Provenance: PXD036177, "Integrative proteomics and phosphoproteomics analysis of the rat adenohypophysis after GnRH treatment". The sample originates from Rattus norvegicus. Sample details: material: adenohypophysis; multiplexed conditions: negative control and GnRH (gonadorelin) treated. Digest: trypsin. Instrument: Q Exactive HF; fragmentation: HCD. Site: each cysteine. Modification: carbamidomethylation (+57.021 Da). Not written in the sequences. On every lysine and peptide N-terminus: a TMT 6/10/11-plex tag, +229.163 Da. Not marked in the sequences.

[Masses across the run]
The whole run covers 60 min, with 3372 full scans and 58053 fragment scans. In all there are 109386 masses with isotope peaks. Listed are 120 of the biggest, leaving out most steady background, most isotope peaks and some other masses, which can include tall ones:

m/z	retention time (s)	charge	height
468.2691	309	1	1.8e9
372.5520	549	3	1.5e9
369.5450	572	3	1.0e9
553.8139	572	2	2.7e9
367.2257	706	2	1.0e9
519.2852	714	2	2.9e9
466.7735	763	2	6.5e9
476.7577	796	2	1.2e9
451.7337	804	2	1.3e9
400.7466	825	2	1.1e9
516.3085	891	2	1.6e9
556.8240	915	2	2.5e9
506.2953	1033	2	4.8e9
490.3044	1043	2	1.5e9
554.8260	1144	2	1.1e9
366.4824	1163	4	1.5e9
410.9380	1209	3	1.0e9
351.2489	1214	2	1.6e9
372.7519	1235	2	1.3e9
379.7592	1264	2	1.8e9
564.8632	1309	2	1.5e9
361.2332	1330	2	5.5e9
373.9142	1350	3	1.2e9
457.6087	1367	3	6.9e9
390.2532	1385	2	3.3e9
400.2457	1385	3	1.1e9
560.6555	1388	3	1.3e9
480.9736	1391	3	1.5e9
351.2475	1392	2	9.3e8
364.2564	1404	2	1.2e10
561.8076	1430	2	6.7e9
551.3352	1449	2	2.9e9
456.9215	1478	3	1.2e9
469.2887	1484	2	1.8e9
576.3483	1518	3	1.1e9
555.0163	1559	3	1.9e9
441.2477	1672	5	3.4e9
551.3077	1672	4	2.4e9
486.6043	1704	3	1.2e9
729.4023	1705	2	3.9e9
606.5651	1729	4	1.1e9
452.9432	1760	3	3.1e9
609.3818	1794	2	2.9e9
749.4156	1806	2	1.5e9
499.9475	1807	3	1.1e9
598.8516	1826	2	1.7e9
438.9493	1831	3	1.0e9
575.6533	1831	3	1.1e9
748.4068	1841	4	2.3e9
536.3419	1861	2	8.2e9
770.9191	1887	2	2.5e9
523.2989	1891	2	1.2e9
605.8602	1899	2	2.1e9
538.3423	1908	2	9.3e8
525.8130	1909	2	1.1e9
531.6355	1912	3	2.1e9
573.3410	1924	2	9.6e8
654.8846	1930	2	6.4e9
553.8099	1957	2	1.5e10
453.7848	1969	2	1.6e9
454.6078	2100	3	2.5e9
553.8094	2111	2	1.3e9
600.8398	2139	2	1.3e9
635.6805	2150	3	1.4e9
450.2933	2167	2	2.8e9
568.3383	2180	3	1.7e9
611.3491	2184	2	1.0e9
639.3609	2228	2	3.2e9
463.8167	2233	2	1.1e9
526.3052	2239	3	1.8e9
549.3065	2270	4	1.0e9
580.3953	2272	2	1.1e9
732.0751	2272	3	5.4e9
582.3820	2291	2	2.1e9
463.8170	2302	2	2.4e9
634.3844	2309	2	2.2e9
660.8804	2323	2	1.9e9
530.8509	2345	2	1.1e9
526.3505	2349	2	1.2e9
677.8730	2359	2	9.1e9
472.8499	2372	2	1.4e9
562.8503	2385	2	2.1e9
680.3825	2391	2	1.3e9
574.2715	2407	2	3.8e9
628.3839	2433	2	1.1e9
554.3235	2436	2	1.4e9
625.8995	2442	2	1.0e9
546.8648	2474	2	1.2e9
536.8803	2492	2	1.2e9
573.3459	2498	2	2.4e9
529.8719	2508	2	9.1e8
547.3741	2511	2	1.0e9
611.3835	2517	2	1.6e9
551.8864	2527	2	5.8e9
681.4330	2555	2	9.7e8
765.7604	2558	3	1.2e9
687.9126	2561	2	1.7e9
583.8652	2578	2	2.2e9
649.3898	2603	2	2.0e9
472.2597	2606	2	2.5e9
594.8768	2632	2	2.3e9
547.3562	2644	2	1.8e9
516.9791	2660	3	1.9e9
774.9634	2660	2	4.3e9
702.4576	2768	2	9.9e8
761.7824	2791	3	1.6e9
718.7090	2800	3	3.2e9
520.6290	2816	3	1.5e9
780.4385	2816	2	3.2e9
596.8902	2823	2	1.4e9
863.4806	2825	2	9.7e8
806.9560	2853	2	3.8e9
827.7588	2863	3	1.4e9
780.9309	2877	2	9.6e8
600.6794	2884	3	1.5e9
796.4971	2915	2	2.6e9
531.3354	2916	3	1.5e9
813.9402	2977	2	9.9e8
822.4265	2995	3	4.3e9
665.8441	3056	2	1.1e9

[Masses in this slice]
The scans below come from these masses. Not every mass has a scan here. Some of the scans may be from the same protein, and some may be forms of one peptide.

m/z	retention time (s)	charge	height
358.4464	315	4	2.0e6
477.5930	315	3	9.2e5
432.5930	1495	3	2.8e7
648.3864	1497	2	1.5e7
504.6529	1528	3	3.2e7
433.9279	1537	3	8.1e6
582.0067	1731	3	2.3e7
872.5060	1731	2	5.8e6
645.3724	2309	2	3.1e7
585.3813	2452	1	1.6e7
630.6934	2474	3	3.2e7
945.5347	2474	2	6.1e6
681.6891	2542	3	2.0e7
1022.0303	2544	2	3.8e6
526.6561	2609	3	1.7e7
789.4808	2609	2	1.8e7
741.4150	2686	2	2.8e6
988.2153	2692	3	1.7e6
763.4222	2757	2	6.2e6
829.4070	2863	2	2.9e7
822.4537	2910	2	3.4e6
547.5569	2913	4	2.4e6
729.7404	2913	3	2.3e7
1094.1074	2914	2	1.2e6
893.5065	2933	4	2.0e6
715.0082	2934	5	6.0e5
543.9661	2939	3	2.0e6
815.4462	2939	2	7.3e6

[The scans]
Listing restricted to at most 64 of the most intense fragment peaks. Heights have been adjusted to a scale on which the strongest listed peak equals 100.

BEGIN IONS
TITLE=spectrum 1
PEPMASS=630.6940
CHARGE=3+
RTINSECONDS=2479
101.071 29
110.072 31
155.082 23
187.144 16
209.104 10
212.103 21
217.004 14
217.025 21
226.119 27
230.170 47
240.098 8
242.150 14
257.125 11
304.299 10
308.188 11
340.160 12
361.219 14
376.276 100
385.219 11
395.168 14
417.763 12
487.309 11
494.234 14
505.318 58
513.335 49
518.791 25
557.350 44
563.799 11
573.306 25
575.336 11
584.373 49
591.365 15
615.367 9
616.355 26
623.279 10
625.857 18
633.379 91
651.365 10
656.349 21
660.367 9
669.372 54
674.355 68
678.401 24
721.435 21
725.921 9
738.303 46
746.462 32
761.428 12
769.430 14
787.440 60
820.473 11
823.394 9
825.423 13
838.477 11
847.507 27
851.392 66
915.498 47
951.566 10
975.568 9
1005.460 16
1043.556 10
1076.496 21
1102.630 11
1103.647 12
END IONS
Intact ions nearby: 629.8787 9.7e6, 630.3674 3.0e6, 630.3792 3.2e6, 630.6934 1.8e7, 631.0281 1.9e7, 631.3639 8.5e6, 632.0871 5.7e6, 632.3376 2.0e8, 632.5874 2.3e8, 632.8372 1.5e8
Fragment ions: y1 at 376.276; y3 at 633.379; b4 at 674.355; b5 at 787.440; y2 at 505.318; b6 at 915.498; cleaved tag at 230.170; y4 at 746.462; Imm-Q at 101.071; y5 at 847.507; y3-NH3 at 616.355; b3 at 573.306; b4-H2O at 656.349; b5-H2O at 769.430; int. LQ at 242.150; y2-H2O at 487.309; y3-H2O^2 at 308.188; int. QQ at 257.125; b7 at 1043.556; y3-H2O at 615.367; y6 at 975.568
Best match: DVETLQQTIQEK [confident]

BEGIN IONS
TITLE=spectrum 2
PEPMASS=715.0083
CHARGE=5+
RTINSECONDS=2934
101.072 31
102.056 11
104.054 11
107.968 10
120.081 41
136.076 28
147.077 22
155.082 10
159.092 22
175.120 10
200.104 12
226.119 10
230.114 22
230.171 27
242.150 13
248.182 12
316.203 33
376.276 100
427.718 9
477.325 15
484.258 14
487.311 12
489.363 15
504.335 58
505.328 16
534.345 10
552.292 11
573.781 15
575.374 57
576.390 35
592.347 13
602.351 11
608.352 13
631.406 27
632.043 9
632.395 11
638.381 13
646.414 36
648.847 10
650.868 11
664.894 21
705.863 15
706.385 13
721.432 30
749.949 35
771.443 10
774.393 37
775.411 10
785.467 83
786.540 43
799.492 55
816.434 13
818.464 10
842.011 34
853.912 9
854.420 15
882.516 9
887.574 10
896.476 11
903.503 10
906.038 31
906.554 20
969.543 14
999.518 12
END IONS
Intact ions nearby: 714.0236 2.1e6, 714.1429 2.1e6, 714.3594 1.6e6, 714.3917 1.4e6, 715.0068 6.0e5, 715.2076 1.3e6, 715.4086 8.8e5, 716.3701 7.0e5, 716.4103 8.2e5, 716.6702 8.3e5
Fragment ions: y1 at 376.276; b10^2 at 785.467; y2 at 504.335; y3 at 575.374; y4 at 646.414; b9^2 at 749.949; b11^2 at 842.011; Imm-Q at 101.072; b12^2 at 906.038; b8^2 at 721.432; cleaved tag at 230.171; b7^2 at 664.894; b6^2 at 608.352; int. IGA at 242.150; y2-NH3 at 487.311; Imm-E at 102.056; y6 at 903.503
Best match: LQEKEELIGALQTQLSQTQAEQAAQK [probable]

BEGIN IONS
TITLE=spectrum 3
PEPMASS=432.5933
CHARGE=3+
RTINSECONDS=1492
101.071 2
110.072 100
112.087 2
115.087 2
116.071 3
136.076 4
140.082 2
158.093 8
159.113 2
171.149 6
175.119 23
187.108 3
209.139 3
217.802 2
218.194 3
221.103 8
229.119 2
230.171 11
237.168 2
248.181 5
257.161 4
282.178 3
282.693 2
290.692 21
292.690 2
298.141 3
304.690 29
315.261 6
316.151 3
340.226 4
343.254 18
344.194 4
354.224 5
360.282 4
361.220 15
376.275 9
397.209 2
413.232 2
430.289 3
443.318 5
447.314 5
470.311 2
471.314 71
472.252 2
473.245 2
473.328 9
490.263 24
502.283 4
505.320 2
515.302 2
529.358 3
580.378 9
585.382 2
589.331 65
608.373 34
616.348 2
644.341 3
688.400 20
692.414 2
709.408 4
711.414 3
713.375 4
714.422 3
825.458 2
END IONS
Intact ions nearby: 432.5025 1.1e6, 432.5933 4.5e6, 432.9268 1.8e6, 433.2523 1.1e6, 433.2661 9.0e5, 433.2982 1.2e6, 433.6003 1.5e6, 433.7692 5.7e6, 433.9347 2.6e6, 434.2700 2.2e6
Fragment ions: Imm-H at 110.072; b2 at 471.314; y5 at 589.331; b3 at 608.373; b3^2 at 304.690; y4 at 490.263; y1 at 175.119; y6 at 688.400; b1 at 343.254; y3 at 361.220; cleaved tag at 230.171; a3 at 580.378; y1-NH3 at 158.093; a1 at 315.261; b4^2 at 354.224; a2 at 443.318; y3-NH3 at 344.194; y2-NH3 at 257.161; int. VES-H2O at 298.141; int. VES at 316.151; int. SV at 187.108; Imm-R-NH3 at 112.087; int. VE at 229.119; Imm-Q at 101.071; y4-H2O at 472.252; int. SV-CO at 159.113; y7^2 at 413.232; y7 at 825.458
Best match: IQHVVESVR [confident]

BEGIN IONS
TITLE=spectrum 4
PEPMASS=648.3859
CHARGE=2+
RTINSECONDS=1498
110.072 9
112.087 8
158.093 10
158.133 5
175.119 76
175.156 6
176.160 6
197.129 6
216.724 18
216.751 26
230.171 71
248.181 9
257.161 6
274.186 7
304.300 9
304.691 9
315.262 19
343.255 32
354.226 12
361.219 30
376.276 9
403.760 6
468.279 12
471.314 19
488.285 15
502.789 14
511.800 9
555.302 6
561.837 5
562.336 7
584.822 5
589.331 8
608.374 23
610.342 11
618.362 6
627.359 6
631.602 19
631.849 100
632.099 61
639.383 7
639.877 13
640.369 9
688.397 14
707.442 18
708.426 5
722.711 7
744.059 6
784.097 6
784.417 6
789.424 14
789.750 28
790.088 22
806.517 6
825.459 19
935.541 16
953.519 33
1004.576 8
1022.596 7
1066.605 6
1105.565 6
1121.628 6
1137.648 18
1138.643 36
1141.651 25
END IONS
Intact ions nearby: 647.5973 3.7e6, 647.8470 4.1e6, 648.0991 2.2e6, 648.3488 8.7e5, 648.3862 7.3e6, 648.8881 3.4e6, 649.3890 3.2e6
Same neutral mass as scan 3, in a different charge state and at about the same time. The peaks in common include scan 3's b2, b3, b4^2, y1, y3, y5, y6 and y7.
Fragment ions: y1 at 175.119; cleaved tag at 230.171; y8 at 953.519; b1 at 343.255; y3 at 361.219; b3 at 608.374; b2 at 471.314; y7 at 825.459; a1 at 315.262; b4 at 707.442; b6 at 935.541; b7-H2O^2 at 502.789; y6 at 688.397; parent-NH3^2 at 639.877; b6^2 at 468.279; b4^2 at 354.226; y1-NH3 at 158.093; Imm-H at 110.072; b7^2 at 511.800; y5 at 589.331; Imm-R-NH3 at 112.087; b7-H2O at 1004.576; y2 at 274.186; b7 at 1022.596; parent-H2O^2 at 639.383; b5 at 806.517; y2-NH3 at 257.161; b5^2 at 403.760
Best match: IQHVVESVR [confident]

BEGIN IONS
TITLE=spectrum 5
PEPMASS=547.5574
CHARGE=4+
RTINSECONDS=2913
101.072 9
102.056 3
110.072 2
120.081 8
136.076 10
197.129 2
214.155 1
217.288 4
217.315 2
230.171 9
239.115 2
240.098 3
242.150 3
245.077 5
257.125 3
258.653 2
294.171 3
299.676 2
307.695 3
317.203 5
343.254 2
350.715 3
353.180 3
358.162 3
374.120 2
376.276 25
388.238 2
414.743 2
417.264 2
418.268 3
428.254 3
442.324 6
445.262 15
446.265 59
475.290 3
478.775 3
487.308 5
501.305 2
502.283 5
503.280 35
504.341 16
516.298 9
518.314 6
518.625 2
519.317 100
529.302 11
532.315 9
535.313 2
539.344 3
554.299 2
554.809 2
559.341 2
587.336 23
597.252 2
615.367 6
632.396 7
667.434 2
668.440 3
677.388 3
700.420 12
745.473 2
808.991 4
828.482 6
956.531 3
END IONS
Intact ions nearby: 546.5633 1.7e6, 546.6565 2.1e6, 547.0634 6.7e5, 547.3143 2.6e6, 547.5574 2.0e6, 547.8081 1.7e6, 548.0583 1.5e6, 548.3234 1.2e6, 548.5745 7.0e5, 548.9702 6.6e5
Fragment ions: y1 at 376.276; b4 at 587.336; y2 at 504.341; b5 at 700.420; b3 at 516.298; cleaved tag at 230.171; Imm-Q at 101.072; y3 at 632.396; y3-NH3 at 615.367; b6 at 828.482; y2-NH3 at 487.308; b1 at 317.203; Imm-E at 102.056; int. LED at 358.162; b7 at 956.531; y4 at 745.473; b2 at 388.238; int. EDE at 374.120; a4 at 559.341
Best match: SAQALQQLEDELQQK [confident]

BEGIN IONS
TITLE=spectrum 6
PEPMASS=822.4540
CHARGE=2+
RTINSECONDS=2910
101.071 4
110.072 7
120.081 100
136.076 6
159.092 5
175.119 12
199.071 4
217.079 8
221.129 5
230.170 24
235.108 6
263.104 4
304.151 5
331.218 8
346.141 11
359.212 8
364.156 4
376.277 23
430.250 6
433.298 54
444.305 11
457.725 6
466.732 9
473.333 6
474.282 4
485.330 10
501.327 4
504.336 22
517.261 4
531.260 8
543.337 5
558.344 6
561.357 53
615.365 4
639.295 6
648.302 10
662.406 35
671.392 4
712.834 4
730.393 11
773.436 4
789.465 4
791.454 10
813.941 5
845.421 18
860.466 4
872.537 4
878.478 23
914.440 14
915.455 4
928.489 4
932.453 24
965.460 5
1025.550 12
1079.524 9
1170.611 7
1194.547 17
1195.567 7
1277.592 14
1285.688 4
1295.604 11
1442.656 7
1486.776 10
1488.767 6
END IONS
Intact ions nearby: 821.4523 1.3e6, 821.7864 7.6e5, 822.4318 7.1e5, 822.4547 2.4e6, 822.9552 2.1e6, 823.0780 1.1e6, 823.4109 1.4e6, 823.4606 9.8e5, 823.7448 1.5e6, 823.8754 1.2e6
Fragment ions: cleaved tag at 230.170; y1 at 175.119; a1 at 331.218; b1 at 359.212; b8 at 1170.611; b2 at 430.250; Imm-W at 159.092; b3 at 543.337; parent-NH3^2 at 813.941; y10 at 1285.688; y3 at 474.282; b4 at 671.392; b6 at 928.489; Imm-Q at 101.071
Best match: EALQQELEWLR [probable]

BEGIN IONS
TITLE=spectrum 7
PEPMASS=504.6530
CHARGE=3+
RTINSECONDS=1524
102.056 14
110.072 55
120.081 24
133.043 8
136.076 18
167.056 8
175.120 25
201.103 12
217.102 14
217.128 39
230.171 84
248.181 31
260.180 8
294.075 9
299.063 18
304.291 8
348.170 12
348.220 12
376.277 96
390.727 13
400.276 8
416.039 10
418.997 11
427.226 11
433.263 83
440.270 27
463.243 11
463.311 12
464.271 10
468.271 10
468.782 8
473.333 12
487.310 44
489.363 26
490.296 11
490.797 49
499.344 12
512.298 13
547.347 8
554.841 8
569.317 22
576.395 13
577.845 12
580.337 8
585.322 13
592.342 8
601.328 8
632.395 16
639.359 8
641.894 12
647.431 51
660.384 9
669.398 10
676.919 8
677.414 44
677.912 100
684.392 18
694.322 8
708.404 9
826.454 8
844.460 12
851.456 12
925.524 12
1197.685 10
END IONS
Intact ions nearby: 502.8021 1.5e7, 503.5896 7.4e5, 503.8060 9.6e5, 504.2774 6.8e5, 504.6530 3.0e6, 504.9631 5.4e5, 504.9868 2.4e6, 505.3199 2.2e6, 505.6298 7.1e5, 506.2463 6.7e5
Fragment ions: y1 at 376.277; cleaved tag at 230.171; b3^2 at 433.263; y4 at 647.431; y2 at 489.363; Imm-Y at 136.076; b5^2 at 512.298; y3 at 576.395; y6 at 925.524; b4^2 at 468.782
Best match: KYDASLK [confident]
Likely also present: GIVEESVTGVHR, charge 3, m/z 504.62; its peaks: y1 at 175.120; b2 at 400.276; y4 at 468.271; b3 at 499.344; y5 at 569.317; b6 at 844.460

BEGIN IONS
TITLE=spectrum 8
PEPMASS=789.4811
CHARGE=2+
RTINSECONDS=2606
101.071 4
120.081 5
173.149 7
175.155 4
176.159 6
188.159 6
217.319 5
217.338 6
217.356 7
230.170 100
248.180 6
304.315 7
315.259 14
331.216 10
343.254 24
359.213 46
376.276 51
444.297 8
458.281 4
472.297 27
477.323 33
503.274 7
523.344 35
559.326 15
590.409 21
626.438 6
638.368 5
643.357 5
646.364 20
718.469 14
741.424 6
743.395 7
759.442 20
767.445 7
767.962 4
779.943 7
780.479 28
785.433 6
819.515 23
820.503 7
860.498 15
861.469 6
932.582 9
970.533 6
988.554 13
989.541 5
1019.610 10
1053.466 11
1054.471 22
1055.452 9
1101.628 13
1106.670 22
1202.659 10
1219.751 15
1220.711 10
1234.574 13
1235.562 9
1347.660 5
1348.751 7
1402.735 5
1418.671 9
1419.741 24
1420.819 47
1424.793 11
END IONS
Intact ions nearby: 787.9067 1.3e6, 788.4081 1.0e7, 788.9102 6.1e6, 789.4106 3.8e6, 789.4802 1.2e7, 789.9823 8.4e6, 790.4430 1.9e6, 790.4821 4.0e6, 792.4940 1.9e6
Fragment ions: cleaved tag at 230.170; y1 at 376.276; b1 at 359.213; y2 at 477.323; parent-H2O^2 at 780.479; b2 at 472.297; y5 at 819.515; y8 at 1106.670; y3 at 590.409; b4 at 646.364; b5 at 759.442; b3 at 559.326; y9 at 1219.751; b6 at 860.498; y4 at 718.469; b7 at 988.554; b8 at 1101.628; y7 at 1019.610; a1 at 331.216; y6 at 932.582; a2 at 444.297; b7-H2O at 970.533; b5-H2O at 741.424; Imm-Q at 101.071; y6-NH3^2 at 458.281
Best match: EISSLTQLTK [confident]

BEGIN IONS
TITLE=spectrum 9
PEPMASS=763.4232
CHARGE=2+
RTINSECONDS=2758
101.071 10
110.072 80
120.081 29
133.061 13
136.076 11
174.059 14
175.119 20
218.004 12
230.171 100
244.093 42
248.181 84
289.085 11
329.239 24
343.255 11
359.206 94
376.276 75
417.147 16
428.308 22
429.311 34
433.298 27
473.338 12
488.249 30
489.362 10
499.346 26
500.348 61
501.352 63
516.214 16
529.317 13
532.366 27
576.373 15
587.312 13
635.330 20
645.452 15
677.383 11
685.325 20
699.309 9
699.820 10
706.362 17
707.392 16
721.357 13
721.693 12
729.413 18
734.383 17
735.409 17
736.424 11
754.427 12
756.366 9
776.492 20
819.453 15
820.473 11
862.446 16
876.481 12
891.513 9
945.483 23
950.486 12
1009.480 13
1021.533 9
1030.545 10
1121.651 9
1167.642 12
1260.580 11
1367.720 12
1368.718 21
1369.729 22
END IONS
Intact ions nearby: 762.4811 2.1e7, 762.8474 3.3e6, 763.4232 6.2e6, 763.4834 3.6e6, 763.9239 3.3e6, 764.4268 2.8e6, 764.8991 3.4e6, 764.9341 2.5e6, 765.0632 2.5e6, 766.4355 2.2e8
Fragment ions: cleaved tag at 230.171; b1 at 359.206; y1 at 376.276; Imm-F at 120.081; b3 at 635.330; b4 at 706.362; y4 at 707.392; b5 at 819.453; y8 at 1167.642; parent-H2O^2 at 754.427; b6 at 950.486; y5 at 820.473; b7 at 1021.533; y6 at 891.513
Best match: EFEALMAEK [confident]

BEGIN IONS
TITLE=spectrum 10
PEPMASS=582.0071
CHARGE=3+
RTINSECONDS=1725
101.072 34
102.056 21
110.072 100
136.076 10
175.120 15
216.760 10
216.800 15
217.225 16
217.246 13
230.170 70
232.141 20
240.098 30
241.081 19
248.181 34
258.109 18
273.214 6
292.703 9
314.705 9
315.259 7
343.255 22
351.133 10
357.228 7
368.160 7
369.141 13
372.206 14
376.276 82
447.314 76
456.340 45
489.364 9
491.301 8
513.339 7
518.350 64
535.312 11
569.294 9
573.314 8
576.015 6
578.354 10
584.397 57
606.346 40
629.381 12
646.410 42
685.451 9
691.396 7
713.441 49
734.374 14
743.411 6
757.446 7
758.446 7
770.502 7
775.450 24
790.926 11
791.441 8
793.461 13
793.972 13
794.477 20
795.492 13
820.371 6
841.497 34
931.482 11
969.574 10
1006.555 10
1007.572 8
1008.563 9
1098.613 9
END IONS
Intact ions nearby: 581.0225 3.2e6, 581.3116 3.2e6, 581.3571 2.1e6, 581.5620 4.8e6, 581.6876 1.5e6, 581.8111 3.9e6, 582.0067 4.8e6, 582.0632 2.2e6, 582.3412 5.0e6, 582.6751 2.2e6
Fragment ions: y1 at 376.276; y2 at 447.314; cleaved tag at 230.170; y3 at 518.350; b3 at 584.397; b4 at 713.441; b2 at 456.340; y4 at 646.410; Imm-Q at 101.072; b5 at 841.497; int. QE-H2O at 240.098; y5 at 775.450; b1 at 343.255; Imm-E at 102.056; int. QE at 258.109; y4-NH3 at 629.381; a1 at 315.259; y5-H2O at 757.446
Best match: LLQEQQEQAAK [confident]

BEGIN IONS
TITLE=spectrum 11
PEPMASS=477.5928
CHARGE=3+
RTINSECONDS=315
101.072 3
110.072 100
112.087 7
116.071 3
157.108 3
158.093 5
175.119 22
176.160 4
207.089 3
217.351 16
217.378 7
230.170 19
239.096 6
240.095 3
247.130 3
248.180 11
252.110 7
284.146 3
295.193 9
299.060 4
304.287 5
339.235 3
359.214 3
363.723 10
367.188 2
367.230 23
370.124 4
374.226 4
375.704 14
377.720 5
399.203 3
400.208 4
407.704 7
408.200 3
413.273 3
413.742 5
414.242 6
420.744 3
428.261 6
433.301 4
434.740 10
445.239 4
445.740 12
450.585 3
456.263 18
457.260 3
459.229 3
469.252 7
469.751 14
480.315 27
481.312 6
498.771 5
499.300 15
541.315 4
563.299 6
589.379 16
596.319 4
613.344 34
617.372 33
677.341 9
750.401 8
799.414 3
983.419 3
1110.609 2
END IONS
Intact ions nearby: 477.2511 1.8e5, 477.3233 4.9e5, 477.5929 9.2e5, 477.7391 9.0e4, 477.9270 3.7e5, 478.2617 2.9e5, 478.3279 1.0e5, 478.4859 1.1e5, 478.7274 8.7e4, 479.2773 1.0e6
Fragment ions: Imm-H at 110.072; y6-CH4SO at 613.344; b3 at 617.372; b2 at 480.315; b1 at 367.230; y1 at 175.119; cleaved tag at 230.170; parent-CH4SO^3 at 456.263; a3 at 589.379; y5-CH4SO at 499.300; y7-CH4SO^2 at 375.704; b5^2 at 434.740; y6 at 677.341; y7-CH4SO at 750.401; y7^2 at 407.704; int. HN at 252.110; Imm-R-NH3 at 112.087; y4-CH4SO at 428.261; y5 at 563.299; b7^2 at 498.771; y1-NH3 at 158.093; b4^2 at 377.720; y1-H2O at 157.108; a1 at 339.235
Best match: HLHHNAGIM(ox)R [confident]

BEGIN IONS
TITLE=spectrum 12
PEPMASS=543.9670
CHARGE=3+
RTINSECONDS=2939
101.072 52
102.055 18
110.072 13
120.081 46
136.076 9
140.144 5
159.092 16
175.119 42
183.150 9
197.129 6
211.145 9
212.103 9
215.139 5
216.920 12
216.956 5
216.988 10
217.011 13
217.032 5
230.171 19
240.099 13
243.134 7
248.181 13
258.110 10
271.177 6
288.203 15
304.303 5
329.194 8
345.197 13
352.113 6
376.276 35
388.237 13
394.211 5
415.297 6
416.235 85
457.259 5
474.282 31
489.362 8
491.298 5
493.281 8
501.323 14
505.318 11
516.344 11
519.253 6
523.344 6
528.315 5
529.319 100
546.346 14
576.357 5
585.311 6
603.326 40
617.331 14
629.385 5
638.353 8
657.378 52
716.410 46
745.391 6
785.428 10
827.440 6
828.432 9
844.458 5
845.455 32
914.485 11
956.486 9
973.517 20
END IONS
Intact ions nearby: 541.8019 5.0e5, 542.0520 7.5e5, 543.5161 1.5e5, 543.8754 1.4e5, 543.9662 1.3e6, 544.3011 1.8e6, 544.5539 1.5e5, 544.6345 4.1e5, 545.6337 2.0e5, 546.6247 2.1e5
Fragment ions: b3 at 529.319; b2 at 416.235; Imm-Q at 101.072; b4 at 657.378; y5 at 716.410; y1 at 175.119; y4 at 603.326; y6 at 845.455; y3 at 474.282; y7 at 973.517; cleaved tag at 230.171; Imm-E at 102.055; Imm-W at 159.092; y2 at 288.203; a3 at 501.323; b1 at 345.197; a2 at 388.237; int. QE-H2O at 240.099; b6 at 914.485; b5 at 785.428; int. QE at 258.110; y7-NH3 at 956.486; y6-NH3 at 828.432; int. EL at 243.134; y6-H2O at 827.440; y4-H2O at 585.311; y2-NH3 at 271.177; y3-NH3 at 457.259; int. EL-CO at 215.139; a4 at 629.385
Best match: DALQQELEWLR [confident]

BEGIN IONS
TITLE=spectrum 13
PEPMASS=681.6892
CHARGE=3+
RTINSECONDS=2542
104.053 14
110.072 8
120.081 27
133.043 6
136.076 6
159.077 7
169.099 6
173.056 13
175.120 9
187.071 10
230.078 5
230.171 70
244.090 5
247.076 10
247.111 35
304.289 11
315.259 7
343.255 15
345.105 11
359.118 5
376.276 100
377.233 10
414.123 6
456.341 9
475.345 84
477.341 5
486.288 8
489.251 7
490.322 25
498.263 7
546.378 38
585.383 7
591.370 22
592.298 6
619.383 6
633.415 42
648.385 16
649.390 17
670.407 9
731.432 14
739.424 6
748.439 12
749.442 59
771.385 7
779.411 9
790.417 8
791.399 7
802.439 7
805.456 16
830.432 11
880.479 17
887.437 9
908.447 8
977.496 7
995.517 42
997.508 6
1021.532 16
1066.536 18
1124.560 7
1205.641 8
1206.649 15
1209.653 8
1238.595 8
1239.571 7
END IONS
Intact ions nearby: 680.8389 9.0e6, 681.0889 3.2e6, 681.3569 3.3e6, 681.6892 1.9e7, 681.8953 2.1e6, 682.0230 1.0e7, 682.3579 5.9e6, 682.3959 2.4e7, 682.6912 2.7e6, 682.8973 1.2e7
Fragment ions: y1 at 376.276; y2 at 475.345; cleaved tag at 230.171; b5 at 749.442; b7 at 995.517; y4 at 633.415; y3 at 546.378; Imm-F at 120.081; b2 at 490.322; b3 at 591.370; b8 at 1066.536; b6 at 880.479; b4 at 648.385; y6 at 805.456; b5-H2O at 731.432; Imm-M at 104.053; int. GD at 173.056; y5 at 748.439; int. GDGD at 345.105; int. DA at 187.071; b1 at 377.233; int. MD at 247.076; b10 at 1238.595; y8 at 977.496; int. TG at 159.077; y8^2 at 489.251; int. GDG at 230.078; int. DAGD at 359.118
Best match: FITGTMDAGDGDSAVK [confident]

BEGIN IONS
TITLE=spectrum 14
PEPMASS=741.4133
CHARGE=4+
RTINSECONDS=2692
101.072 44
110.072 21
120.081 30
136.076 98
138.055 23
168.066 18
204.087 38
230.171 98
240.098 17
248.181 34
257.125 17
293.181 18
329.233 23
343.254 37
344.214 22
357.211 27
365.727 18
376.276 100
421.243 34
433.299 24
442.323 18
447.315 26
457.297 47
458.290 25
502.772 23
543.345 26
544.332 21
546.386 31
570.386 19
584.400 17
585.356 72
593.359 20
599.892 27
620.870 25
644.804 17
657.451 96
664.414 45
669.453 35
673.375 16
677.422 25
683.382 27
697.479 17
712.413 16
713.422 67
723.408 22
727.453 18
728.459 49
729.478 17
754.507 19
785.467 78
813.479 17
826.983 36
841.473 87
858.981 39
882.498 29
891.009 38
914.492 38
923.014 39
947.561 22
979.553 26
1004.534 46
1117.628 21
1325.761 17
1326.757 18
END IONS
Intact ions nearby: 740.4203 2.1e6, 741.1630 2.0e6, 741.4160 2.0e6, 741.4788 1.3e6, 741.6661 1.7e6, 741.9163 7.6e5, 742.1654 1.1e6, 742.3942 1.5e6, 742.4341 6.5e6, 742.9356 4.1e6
Fragment ions: y1 at 376.276; cleaved tag at 230.171; Imm-Y at 136.076; b5 at 841.473; y11^2 at 785.467; b3 at 585.356; b4 at 713.422; b2 at 457.297; b6 at 1004.534; y9^2 at 664.414; Imm-Q at 101.072; y13^2 at 923.014; y12^2 at 858.981; y13-CH4SO^2 at 891.009; y13-NH3^2 at 914.492; y12-CH4SO^2 at 826.983; y8^2 at 599.892; y7^2 at 543.345; y14^2 at 979.553; b1 at 344.214; b7 at 1117.628; a5 at 813.479; int. QQ at 257.125
Best match: NLQQQYLQM(ox)NQEITELRPLK via the M+1 peak [confident]

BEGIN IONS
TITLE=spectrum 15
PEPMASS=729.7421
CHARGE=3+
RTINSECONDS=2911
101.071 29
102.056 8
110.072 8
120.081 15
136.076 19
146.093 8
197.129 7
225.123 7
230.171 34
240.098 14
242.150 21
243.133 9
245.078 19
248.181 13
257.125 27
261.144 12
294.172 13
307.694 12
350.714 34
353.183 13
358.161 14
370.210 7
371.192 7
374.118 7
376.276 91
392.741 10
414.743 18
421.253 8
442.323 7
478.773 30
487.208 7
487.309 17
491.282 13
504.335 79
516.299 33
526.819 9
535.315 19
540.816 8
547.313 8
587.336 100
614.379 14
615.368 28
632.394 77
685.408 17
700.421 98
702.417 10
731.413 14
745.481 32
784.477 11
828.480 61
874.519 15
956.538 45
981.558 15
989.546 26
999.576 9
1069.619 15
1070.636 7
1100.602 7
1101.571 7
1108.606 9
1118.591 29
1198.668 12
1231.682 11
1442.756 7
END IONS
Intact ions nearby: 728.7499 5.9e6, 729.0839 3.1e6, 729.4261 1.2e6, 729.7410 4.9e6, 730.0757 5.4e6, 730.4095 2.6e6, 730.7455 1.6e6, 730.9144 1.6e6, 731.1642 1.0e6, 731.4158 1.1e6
The same neutral mass as scan 5, at another charge and at about the same time. Recurring here: scan 5's b4, b5, b6, b7, y1, y2, y3 and y4.
Fragment ions: b4 at 587.336; b5 at 700.421; y1 at 376.276; y2 at 504.335; y3 at 632.394; b6 at 828.480; b7 at 956.538; cleaved tag at 230.171; b3 at 516.299; y4 at 745.481; Imm-Q at 101.071; y7 at 1118.591; y3-NH3 at 615.368; int. QQ at 257.125; y6 at 989.546; int. LQ at 242.150; int. ED at 245.078; y2-NH3 at 487.309; b8 at 1069.619; y5 at 874.519; int. LED at 358.161; int. QLE-H2O at 353.183; b9 at 1198.668; y8 at 1231.682; int. LE at 243.133; Imm-E at 102.056; int. LEDE at 487.208; int. LE-H2O at 225.123; int. QLE at 371.192; int. EDE at 374.118; y7-NH3 at 1101.571; int. LQQ at 370.210
Best match: SAQALQQLEDELQQK [confident]

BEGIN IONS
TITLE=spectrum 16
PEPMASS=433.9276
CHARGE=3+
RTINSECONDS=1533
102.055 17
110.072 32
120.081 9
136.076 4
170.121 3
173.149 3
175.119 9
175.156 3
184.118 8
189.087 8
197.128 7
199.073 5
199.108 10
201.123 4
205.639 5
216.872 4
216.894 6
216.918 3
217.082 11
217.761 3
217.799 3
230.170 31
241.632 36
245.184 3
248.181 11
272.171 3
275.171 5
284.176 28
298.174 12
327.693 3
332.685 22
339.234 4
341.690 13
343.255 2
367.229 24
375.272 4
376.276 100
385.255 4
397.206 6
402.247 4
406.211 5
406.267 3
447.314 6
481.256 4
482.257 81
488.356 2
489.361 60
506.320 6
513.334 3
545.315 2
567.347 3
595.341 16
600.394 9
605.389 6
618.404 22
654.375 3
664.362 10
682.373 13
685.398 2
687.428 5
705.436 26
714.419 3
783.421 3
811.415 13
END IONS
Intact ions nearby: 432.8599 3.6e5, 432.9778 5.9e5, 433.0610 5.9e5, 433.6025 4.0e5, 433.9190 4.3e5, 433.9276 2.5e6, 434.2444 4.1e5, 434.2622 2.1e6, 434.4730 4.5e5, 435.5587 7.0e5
Fragment ions: y1 at 376.276; b2 at 482.257; y2 at 489.361; b2^2 at 241.632; Imm-H at 110.072; cleaved tag at 230.170; y4 at 705.436; b1 at 367.229; b4-H2O^2 at 332.685; y3 at 618.404; Imm-E at 102.055; b3 at 595.341; b4^2 at 341.690; b5 at 811.415; b4 at 682.373; b3^2 at 298.174; int. SE at 217.082; b4-H2O at 664.362; y3-H2O at 600.394; int. SE-CO at 189.087; b1^2 at 184.118; b5-H2O^2 at 397.206; int. SE-H2O at 199.073; y4-H2O at 687.428; b5^2 at 406.211; int. LS at 201.123; a1 at 339.234; a3 at 567.347; a5 at 783.421; y2^2 at 245.184; a4 at 654.375
Best match: HDLSELK [confident]

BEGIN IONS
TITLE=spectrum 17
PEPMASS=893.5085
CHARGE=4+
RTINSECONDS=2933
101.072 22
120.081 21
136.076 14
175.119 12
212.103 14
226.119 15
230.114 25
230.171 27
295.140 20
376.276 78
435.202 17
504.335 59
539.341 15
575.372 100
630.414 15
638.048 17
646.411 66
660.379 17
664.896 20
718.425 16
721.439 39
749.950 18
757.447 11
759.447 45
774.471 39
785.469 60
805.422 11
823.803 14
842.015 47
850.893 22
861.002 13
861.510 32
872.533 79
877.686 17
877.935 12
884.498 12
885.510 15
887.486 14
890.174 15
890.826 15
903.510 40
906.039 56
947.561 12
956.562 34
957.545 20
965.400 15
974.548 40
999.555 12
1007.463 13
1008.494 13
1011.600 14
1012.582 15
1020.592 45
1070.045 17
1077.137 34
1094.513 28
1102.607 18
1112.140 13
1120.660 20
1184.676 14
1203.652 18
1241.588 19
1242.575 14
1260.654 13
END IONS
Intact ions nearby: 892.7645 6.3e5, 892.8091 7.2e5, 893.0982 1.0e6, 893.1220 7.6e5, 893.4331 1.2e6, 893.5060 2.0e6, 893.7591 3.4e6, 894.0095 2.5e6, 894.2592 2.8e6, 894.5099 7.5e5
The same neutral mass as scan 2, in a different charge state and at about the same time. The peaks in common include scan 2's b10^2, b11^2, b12^2, y1, y2, y3, y4 and y6.
Fragment ions: y3 at 575.372; y1 at 376.276; y4 at 646.411; b10^2 at 785.469; y2 at 504.335; b12^2 at 906.039; b11^2 at 842.015; b14^2 at 1020.592; y7 at 974.548; y6 at 903.510; y5 at 774.471; b8^2 at 721.439; b13^2 at 956.562; b15^2 at 1077.137; cleaved tag at 230.171; int. QT at 230.114; Imm-Q at 101.072; b7^2 at 664.896; b16^2 at 1120.660; b9^2 at 749.950; y9 at 1203.652; y8 at 1102.607; int. QT-H2O at 212.103; b17^2 at 1184.676; b16-NH3^2 at 1112.140; b13-H2O^2 at 947.561; y5-NH3 at 757.447
Best match: LQEKEELIGALQTQLSQTQAEQAAQK [confident]

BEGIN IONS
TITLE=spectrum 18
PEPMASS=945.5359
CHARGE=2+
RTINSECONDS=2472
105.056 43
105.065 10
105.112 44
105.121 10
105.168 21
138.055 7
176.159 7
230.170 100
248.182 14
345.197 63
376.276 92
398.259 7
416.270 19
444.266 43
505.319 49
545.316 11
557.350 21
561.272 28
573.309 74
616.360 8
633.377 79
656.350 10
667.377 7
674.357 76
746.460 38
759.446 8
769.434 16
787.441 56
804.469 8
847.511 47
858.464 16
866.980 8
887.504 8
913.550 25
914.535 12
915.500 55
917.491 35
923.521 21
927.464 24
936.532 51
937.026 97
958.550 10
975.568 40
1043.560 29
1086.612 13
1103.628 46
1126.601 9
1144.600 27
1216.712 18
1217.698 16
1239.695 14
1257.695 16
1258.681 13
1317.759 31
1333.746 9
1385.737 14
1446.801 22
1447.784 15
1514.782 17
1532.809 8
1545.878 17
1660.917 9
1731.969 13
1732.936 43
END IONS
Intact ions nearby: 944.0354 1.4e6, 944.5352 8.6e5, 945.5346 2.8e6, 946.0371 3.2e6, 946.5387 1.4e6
The same neutral mass as scan 1, in a different charge state and at about the same time. Shared peaks include scan 1's b6, b7, y1, y2, y3, y4, y5 and y6.
Fragment ions: cleaved tag at 230.170; parent-NH3^2 at 937.026; y1 at 376.276; y3 at 633.377; b4 at 674.357; b3 at 573.309; b1 at 345.197; b5 at 787.441; b6 at 915.500; parent-H2O^2 at 936.532; y2 at 505.319; y5 at 847.511; y7 at 1103.628; b2 at 444.266; y6 at 975.568; y4 at 746.460; y9 at 1317.759; b7 at 1043.560; b8 at 1144.600; y10 at 1446.801; a2 at 416.270; y8 at 1216.712; b11 at 1514.782; y11 at 1545.878; b5-H2O at 769.434; b9 at 1257.695; b10 at 1385.737; a3 at 545.316; y6-NH3 at 958.550; b4-H2O at 656.350; b8-H2O at 1126.601; a5 at 759.446; a6 at 887.504
Best match: DVETLQQTIQEK [confident]

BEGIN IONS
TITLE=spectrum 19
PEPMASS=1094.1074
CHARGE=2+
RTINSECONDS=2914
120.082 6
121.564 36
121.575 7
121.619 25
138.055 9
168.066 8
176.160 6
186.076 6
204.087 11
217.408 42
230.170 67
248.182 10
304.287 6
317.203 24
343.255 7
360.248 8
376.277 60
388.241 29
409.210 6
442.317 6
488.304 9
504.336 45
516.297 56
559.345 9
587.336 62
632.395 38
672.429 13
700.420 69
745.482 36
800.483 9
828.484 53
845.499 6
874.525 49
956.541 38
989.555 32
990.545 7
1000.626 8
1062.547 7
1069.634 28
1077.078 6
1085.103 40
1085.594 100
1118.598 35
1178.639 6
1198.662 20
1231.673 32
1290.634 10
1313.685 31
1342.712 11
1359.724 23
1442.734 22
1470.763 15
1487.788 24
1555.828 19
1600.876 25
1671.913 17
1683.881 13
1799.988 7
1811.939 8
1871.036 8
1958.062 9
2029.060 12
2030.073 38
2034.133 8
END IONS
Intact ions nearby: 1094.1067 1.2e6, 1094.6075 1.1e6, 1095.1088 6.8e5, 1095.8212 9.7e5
The same neutral mass as scan 5, in a different charge state and at about the same time. The peaks in common include scan 5's b4, b5, b6, b7, y1, y2, y3 and y4.
Fragment ions: parent-NH3^2 at 1085.594; b5 at 700.420; cleaved tag at 230.170; b4 at 587.336; y1 at 376.277; b3 at 516.297; b6 at 828.484; y5 at 874.525; y2 at 504.336; parent-H2O^2 at 1085.103; y3 at 632.395; b7 at 956.541; y4 at 745.482; y7 at 1118.598; y6 at 989.555; y8 at 1231.673; b10 at 1313.685; b2 at 388.241; b8 at 1069.634; y11 at 1600.876; y10 at 1487.788; b1 at 317.203; y9 at 1359.724; b11 at 1442.734; b9 at 1198.662; b12 at 1555.828; y12 at 1671.913; y10-NH3 at 1470.763; a5 at 672.429; b13 at 1683.881; y9-NH3 at 1342.712; a6 at 800.483; a3 at 488.304; a4 at 559.345; a2 at 360.248; y14 at 1871.036; b14 at 1811.939; y13 at 1799.988
Best match: SAQALQQLEDELQQK [confident]

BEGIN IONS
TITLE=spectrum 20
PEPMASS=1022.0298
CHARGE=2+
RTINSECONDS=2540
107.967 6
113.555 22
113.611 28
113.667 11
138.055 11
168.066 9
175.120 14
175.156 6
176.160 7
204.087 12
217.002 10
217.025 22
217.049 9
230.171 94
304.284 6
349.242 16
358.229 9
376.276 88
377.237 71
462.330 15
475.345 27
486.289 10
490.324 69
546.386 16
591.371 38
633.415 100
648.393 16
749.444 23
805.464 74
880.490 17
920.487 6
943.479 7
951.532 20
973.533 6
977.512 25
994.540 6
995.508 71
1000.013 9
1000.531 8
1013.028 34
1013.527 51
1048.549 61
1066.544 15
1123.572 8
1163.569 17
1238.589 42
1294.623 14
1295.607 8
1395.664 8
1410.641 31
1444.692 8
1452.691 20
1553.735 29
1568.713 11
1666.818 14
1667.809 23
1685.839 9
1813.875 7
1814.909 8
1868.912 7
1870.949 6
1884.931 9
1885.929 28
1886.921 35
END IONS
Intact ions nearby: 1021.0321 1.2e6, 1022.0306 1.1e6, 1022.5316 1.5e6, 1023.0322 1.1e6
The same neutral mass as scan 13, at another charge and at about the same time. Shared peaks include that scan's b8, b10, y1, y2, y3, y4, y6 and y8.
Fragment ions: y4 at 633.415; cleaved tag at 230.171; y1 at 376.276; y6 at 805.464; b1 at 377.237; b7 at 995.508; b2 at 490.324; y9 at 1048.549; parent-NH3^2 at 1013.527; b10 at 1238.589; b3 at 591.371; parent-H2O^2 at 1013.028; b12 at 1410.641; y14 at 1553.735; y2 at 475.345; y8 at 977.512; y15+i at 1667.809; b5 at 749.444; y13 at 1452.691; b6 at 880.490; y10 at 1163.569; y3 at 546.386; b4 at 648.393; a1 at 349.242; a2 at 462.330; b8 at 1066.544; y11 at 1294.623; y15 at 1666.818; b14 at 1568.713; b11 at 1295.607; y12 at 1395.664; b9 at 1123.572; y7 at 920.487
Best match: FITGTMDAGDGDSAVK [confident]

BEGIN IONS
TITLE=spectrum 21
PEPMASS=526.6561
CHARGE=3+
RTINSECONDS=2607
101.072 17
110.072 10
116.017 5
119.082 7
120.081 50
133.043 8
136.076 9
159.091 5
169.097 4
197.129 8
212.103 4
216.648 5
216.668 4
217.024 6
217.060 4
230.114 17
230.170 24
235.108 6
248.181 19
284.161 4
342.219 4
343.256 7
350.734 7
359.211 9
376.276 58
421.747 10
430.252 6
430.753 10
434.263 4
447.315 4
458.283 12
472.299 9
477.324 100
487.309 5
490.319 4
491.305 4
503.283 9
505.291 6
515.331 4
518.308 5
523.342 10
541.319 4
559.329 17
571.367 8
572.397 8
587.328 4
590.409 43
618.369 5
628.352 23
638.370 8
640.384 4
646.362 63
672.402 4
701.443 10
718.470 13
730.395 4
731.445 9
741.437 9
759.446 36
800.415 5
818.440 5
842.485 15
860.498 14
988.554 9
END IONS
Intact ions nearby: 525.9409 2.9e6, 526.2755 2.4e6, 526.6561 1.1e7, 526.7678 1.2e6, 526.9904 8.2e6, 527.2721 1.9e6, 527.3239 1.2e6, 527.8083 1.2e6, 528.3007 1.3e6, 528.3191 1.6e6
The same neutral mass as scan 8, in a different charge state and at about the same time. Shared peaks include scan 8's b4, b5, b6, b7, y1, y2, y3 and y4.
Fragment ions: y2 at 477.324; b4 at 646.362; y1 at 376.276; y3 at 590.409; b5 at 759.446; cleaved tag at 230.170; b4-H2O at 628.352; b3 at 559.329; Imm-Q at 101.072; int. TQ at 230.114; b6-H2O at 842.485; b6 at 860.498; y4 at 718.470; y4-NH3 at 701.443; b7 at 988.554; b2 at 472.299; b1 at 359.211; b5-H2O at 741.437; y3-H2O at 572.397; y4-H2O^2 at 350.734; a4 at 618.369; int. TQ-H2O at 212.103; b3-H2O at 541.319
Best match: EISSLTQLTK [confident]

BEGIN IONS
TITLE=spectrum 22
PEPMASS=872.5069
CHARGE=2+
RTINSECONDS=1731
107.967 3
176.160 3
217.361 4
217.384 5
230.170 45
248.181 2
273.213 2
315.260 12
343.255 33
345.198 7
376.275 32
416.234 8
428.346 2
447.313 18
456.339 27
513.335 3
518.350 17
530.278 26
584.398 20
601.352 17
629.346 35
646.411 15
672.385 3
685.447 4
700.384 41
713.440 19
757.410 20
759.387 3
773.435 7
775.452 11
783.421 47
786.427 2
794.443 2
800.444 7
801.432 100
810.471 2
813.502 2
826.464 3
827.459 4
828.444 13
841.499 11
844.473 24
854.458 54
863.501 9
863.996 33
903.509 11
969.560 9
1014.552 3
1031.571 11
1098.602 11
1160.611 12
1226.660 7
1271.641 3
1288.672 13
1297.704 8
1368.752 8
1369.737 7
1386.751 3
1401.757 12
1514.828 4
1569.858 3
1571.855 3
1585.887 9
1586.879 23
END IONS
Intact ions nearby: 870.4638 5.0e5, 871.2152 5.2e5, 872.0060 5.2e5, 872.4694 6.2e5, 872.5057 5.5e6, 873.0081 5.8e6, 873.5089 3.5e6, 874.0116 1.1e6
Same neutral mass as scan 10, in a different charge state and at about the same time. The peaks in common include that scan's b3, b4, b5, y1, y2, y3, y4 and y5.
Fragment ions: cleaved tag at 230.170; b1 at 343.255; parent-NH3^2 at 863.996; y1 at 376.275; b2 at 456.339; b3 at 584.398; b4 at 713.440; y2 at 447.313; y3 at 518.350; y4 at 646.411; y9 at 1288.672; y8 at 1160.611; a1 at 315.260; y10 at 1401.757; y5 at 775.452; y6 at 903.509; b7 at 1098.602; b5 at 841.499; y7 at 1031.571; b6 at 969.560; parent-H2O^2 at 863.501; b9 at 1297.704; b8 at 1226.660; a4 at 685.447; y7-NH3 at 1014.552; y9-NH3 at 1271.641; a2 at 428.346; a5 at 813.502
Best match: LLQEQQEQAAK [confident]

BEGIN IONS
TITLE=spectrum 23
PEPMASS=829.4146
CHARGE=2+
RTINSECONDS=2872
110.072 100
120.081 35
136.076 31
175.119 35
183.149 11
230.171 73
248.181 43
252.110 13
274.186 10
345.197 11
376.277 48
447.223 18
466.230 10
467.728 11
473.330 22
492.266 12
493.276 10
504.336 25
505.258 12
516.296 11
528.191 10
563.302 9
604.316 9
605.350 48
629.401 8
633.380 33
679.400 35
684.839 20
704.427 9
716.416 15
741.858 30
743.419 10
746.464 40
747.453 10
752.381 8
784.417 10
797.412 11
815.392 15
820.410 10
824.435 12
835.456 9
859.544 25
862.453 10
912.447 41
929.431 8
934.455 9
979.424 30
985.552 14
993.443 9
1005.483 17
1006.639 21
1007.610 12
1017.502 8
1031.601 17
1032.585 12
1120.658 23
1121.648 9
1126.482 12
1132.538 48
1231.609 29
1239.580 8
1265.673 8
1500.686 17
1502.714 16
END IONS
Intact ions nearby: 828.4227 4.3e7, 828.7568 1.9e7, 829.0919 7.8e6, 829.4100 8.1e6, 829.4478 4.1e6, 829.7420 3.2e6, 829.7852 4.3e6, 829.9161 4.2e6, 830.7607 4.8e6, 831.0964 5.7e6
Fragment ions: cleaved tag at 230.171; y5 at 679.400; Imm-F at 120.081; y1 at 175.119; b7 at 979.424; b8 at 1126.482; parent-H2O^2 at 820.410; b4 at 604.316; b9 at 1239.580
Best match: SSAEMEDFILMR [probable]

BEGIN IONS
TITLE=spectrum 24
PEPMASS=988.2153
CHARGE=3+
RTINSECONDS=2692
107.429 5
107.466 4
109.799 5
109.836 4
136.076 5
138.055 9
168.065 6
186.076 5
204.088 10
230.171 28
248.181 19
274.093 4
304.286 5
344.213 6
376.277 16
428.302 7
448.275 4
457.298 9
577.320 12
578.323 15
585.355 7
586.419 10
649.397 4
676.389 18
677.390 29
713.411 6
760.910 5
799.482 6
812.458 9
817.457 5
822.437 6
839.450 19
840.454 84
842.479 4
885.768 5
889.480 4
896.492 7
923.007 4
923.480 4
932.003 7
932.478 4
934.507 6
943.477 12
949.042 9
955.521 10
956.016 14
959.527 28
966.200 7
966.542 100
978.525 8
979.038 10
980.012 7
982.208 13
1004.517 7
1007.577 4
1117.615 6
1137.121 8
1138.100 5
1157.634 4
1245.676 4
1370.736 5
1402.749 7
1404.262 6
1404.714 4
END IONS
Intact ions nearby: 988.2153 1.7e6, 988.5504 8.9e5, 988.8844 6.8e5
Fragment ions: parent-CH4SO^3 at 966.542; cleaved tag at 230.171; y1 at 376.277; parent-NH3^3 at 982.208; y3 at 586.419; b2 at 457.298; b3 at 585.355; y5^2 at 428.302; b1 at 344.213; b7 at 1117.615; b4 at 713.411; Imm-Y at 136.076; b8 at 1245.676; y13^2 at 923.007
Best match: NLQQQYLQM(ox)NQEITELRPLK via the M+1 peak [probable]

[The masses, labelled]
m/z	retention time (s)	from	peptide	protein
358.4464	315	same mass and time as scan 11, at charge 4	HLHHNAGIM(ox)R	Golgb1
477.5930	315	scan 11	HLHHNAGIM(ox)R	Golgb1
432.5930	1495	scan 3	IQHVVESVR	Golgb1
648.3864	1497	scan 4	IQHVVESVR	Golgb1
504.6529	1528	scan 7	KYDASLK	Golgb1
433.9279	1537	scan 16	HDLSELK	Golgb1
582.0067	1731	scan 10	LLQEQQEQAAK	Golgb1
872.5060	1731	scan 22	LLQEQQEQAAK	Golgb1
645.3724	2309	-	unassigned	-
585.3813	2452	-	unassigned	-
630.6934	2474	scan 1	DVETLQQTIQEK	Golgb1
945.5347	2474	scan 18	DVETLQQTIQEK	Golgb1
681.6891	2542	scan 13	FITGTMDAGDGDSAVK	Golgb1
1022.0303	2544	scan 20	FITGTMDAGDGDSAVK	Golgb1
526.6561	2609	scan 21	EISSLTQLTK	Golgb1
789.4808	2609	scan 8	EISSLTQLTK	Golgb1
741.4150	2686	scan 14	NLQQQYLQM(ox)NQEITELRPLK via the M+1 peak	Golgb1
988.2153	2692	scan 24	NLQQQYLQM(ox)NQEITELRPLK via the M+1 peak	Golgb1
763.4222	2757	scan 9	EFEALMAEK	Golgb1
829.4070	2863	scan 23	SSAEMEDFILMR	Golgb1
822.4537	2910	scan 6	EALQQELEWLR	Golgb1
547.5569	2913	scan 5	SAQALQQLEDELQQK	Golgb1
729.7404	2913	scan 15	SAQALQQLEDELQQK	Golgb1
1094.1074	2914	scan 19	SAQALQQLEDELQQK	Golgb1
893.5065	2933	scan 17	LQEKEELIGALQTQLSQTQAEQAAQK	Golgb1
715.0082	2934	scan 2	LQEKEELIGALQTQLSQTQAEQAAQK	Golgb1
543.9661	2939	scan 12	DALQQELEWLR	a variant or close relative of Golgb1
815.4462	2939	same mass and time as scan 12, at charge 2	DALQQELEWLR	a variant or close relative of Golgb1

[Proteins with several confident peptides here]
- Scans 1, 2, 3, 4, 5, 6, 7, 8, 9, 10, 11, 12, 13, 14, 15, 16, 17, 18, 19, 20, 21, 22, 23 and 24: 15 peptides of Rat GCP360 (Golgb1, Q63714) or of its close relatives.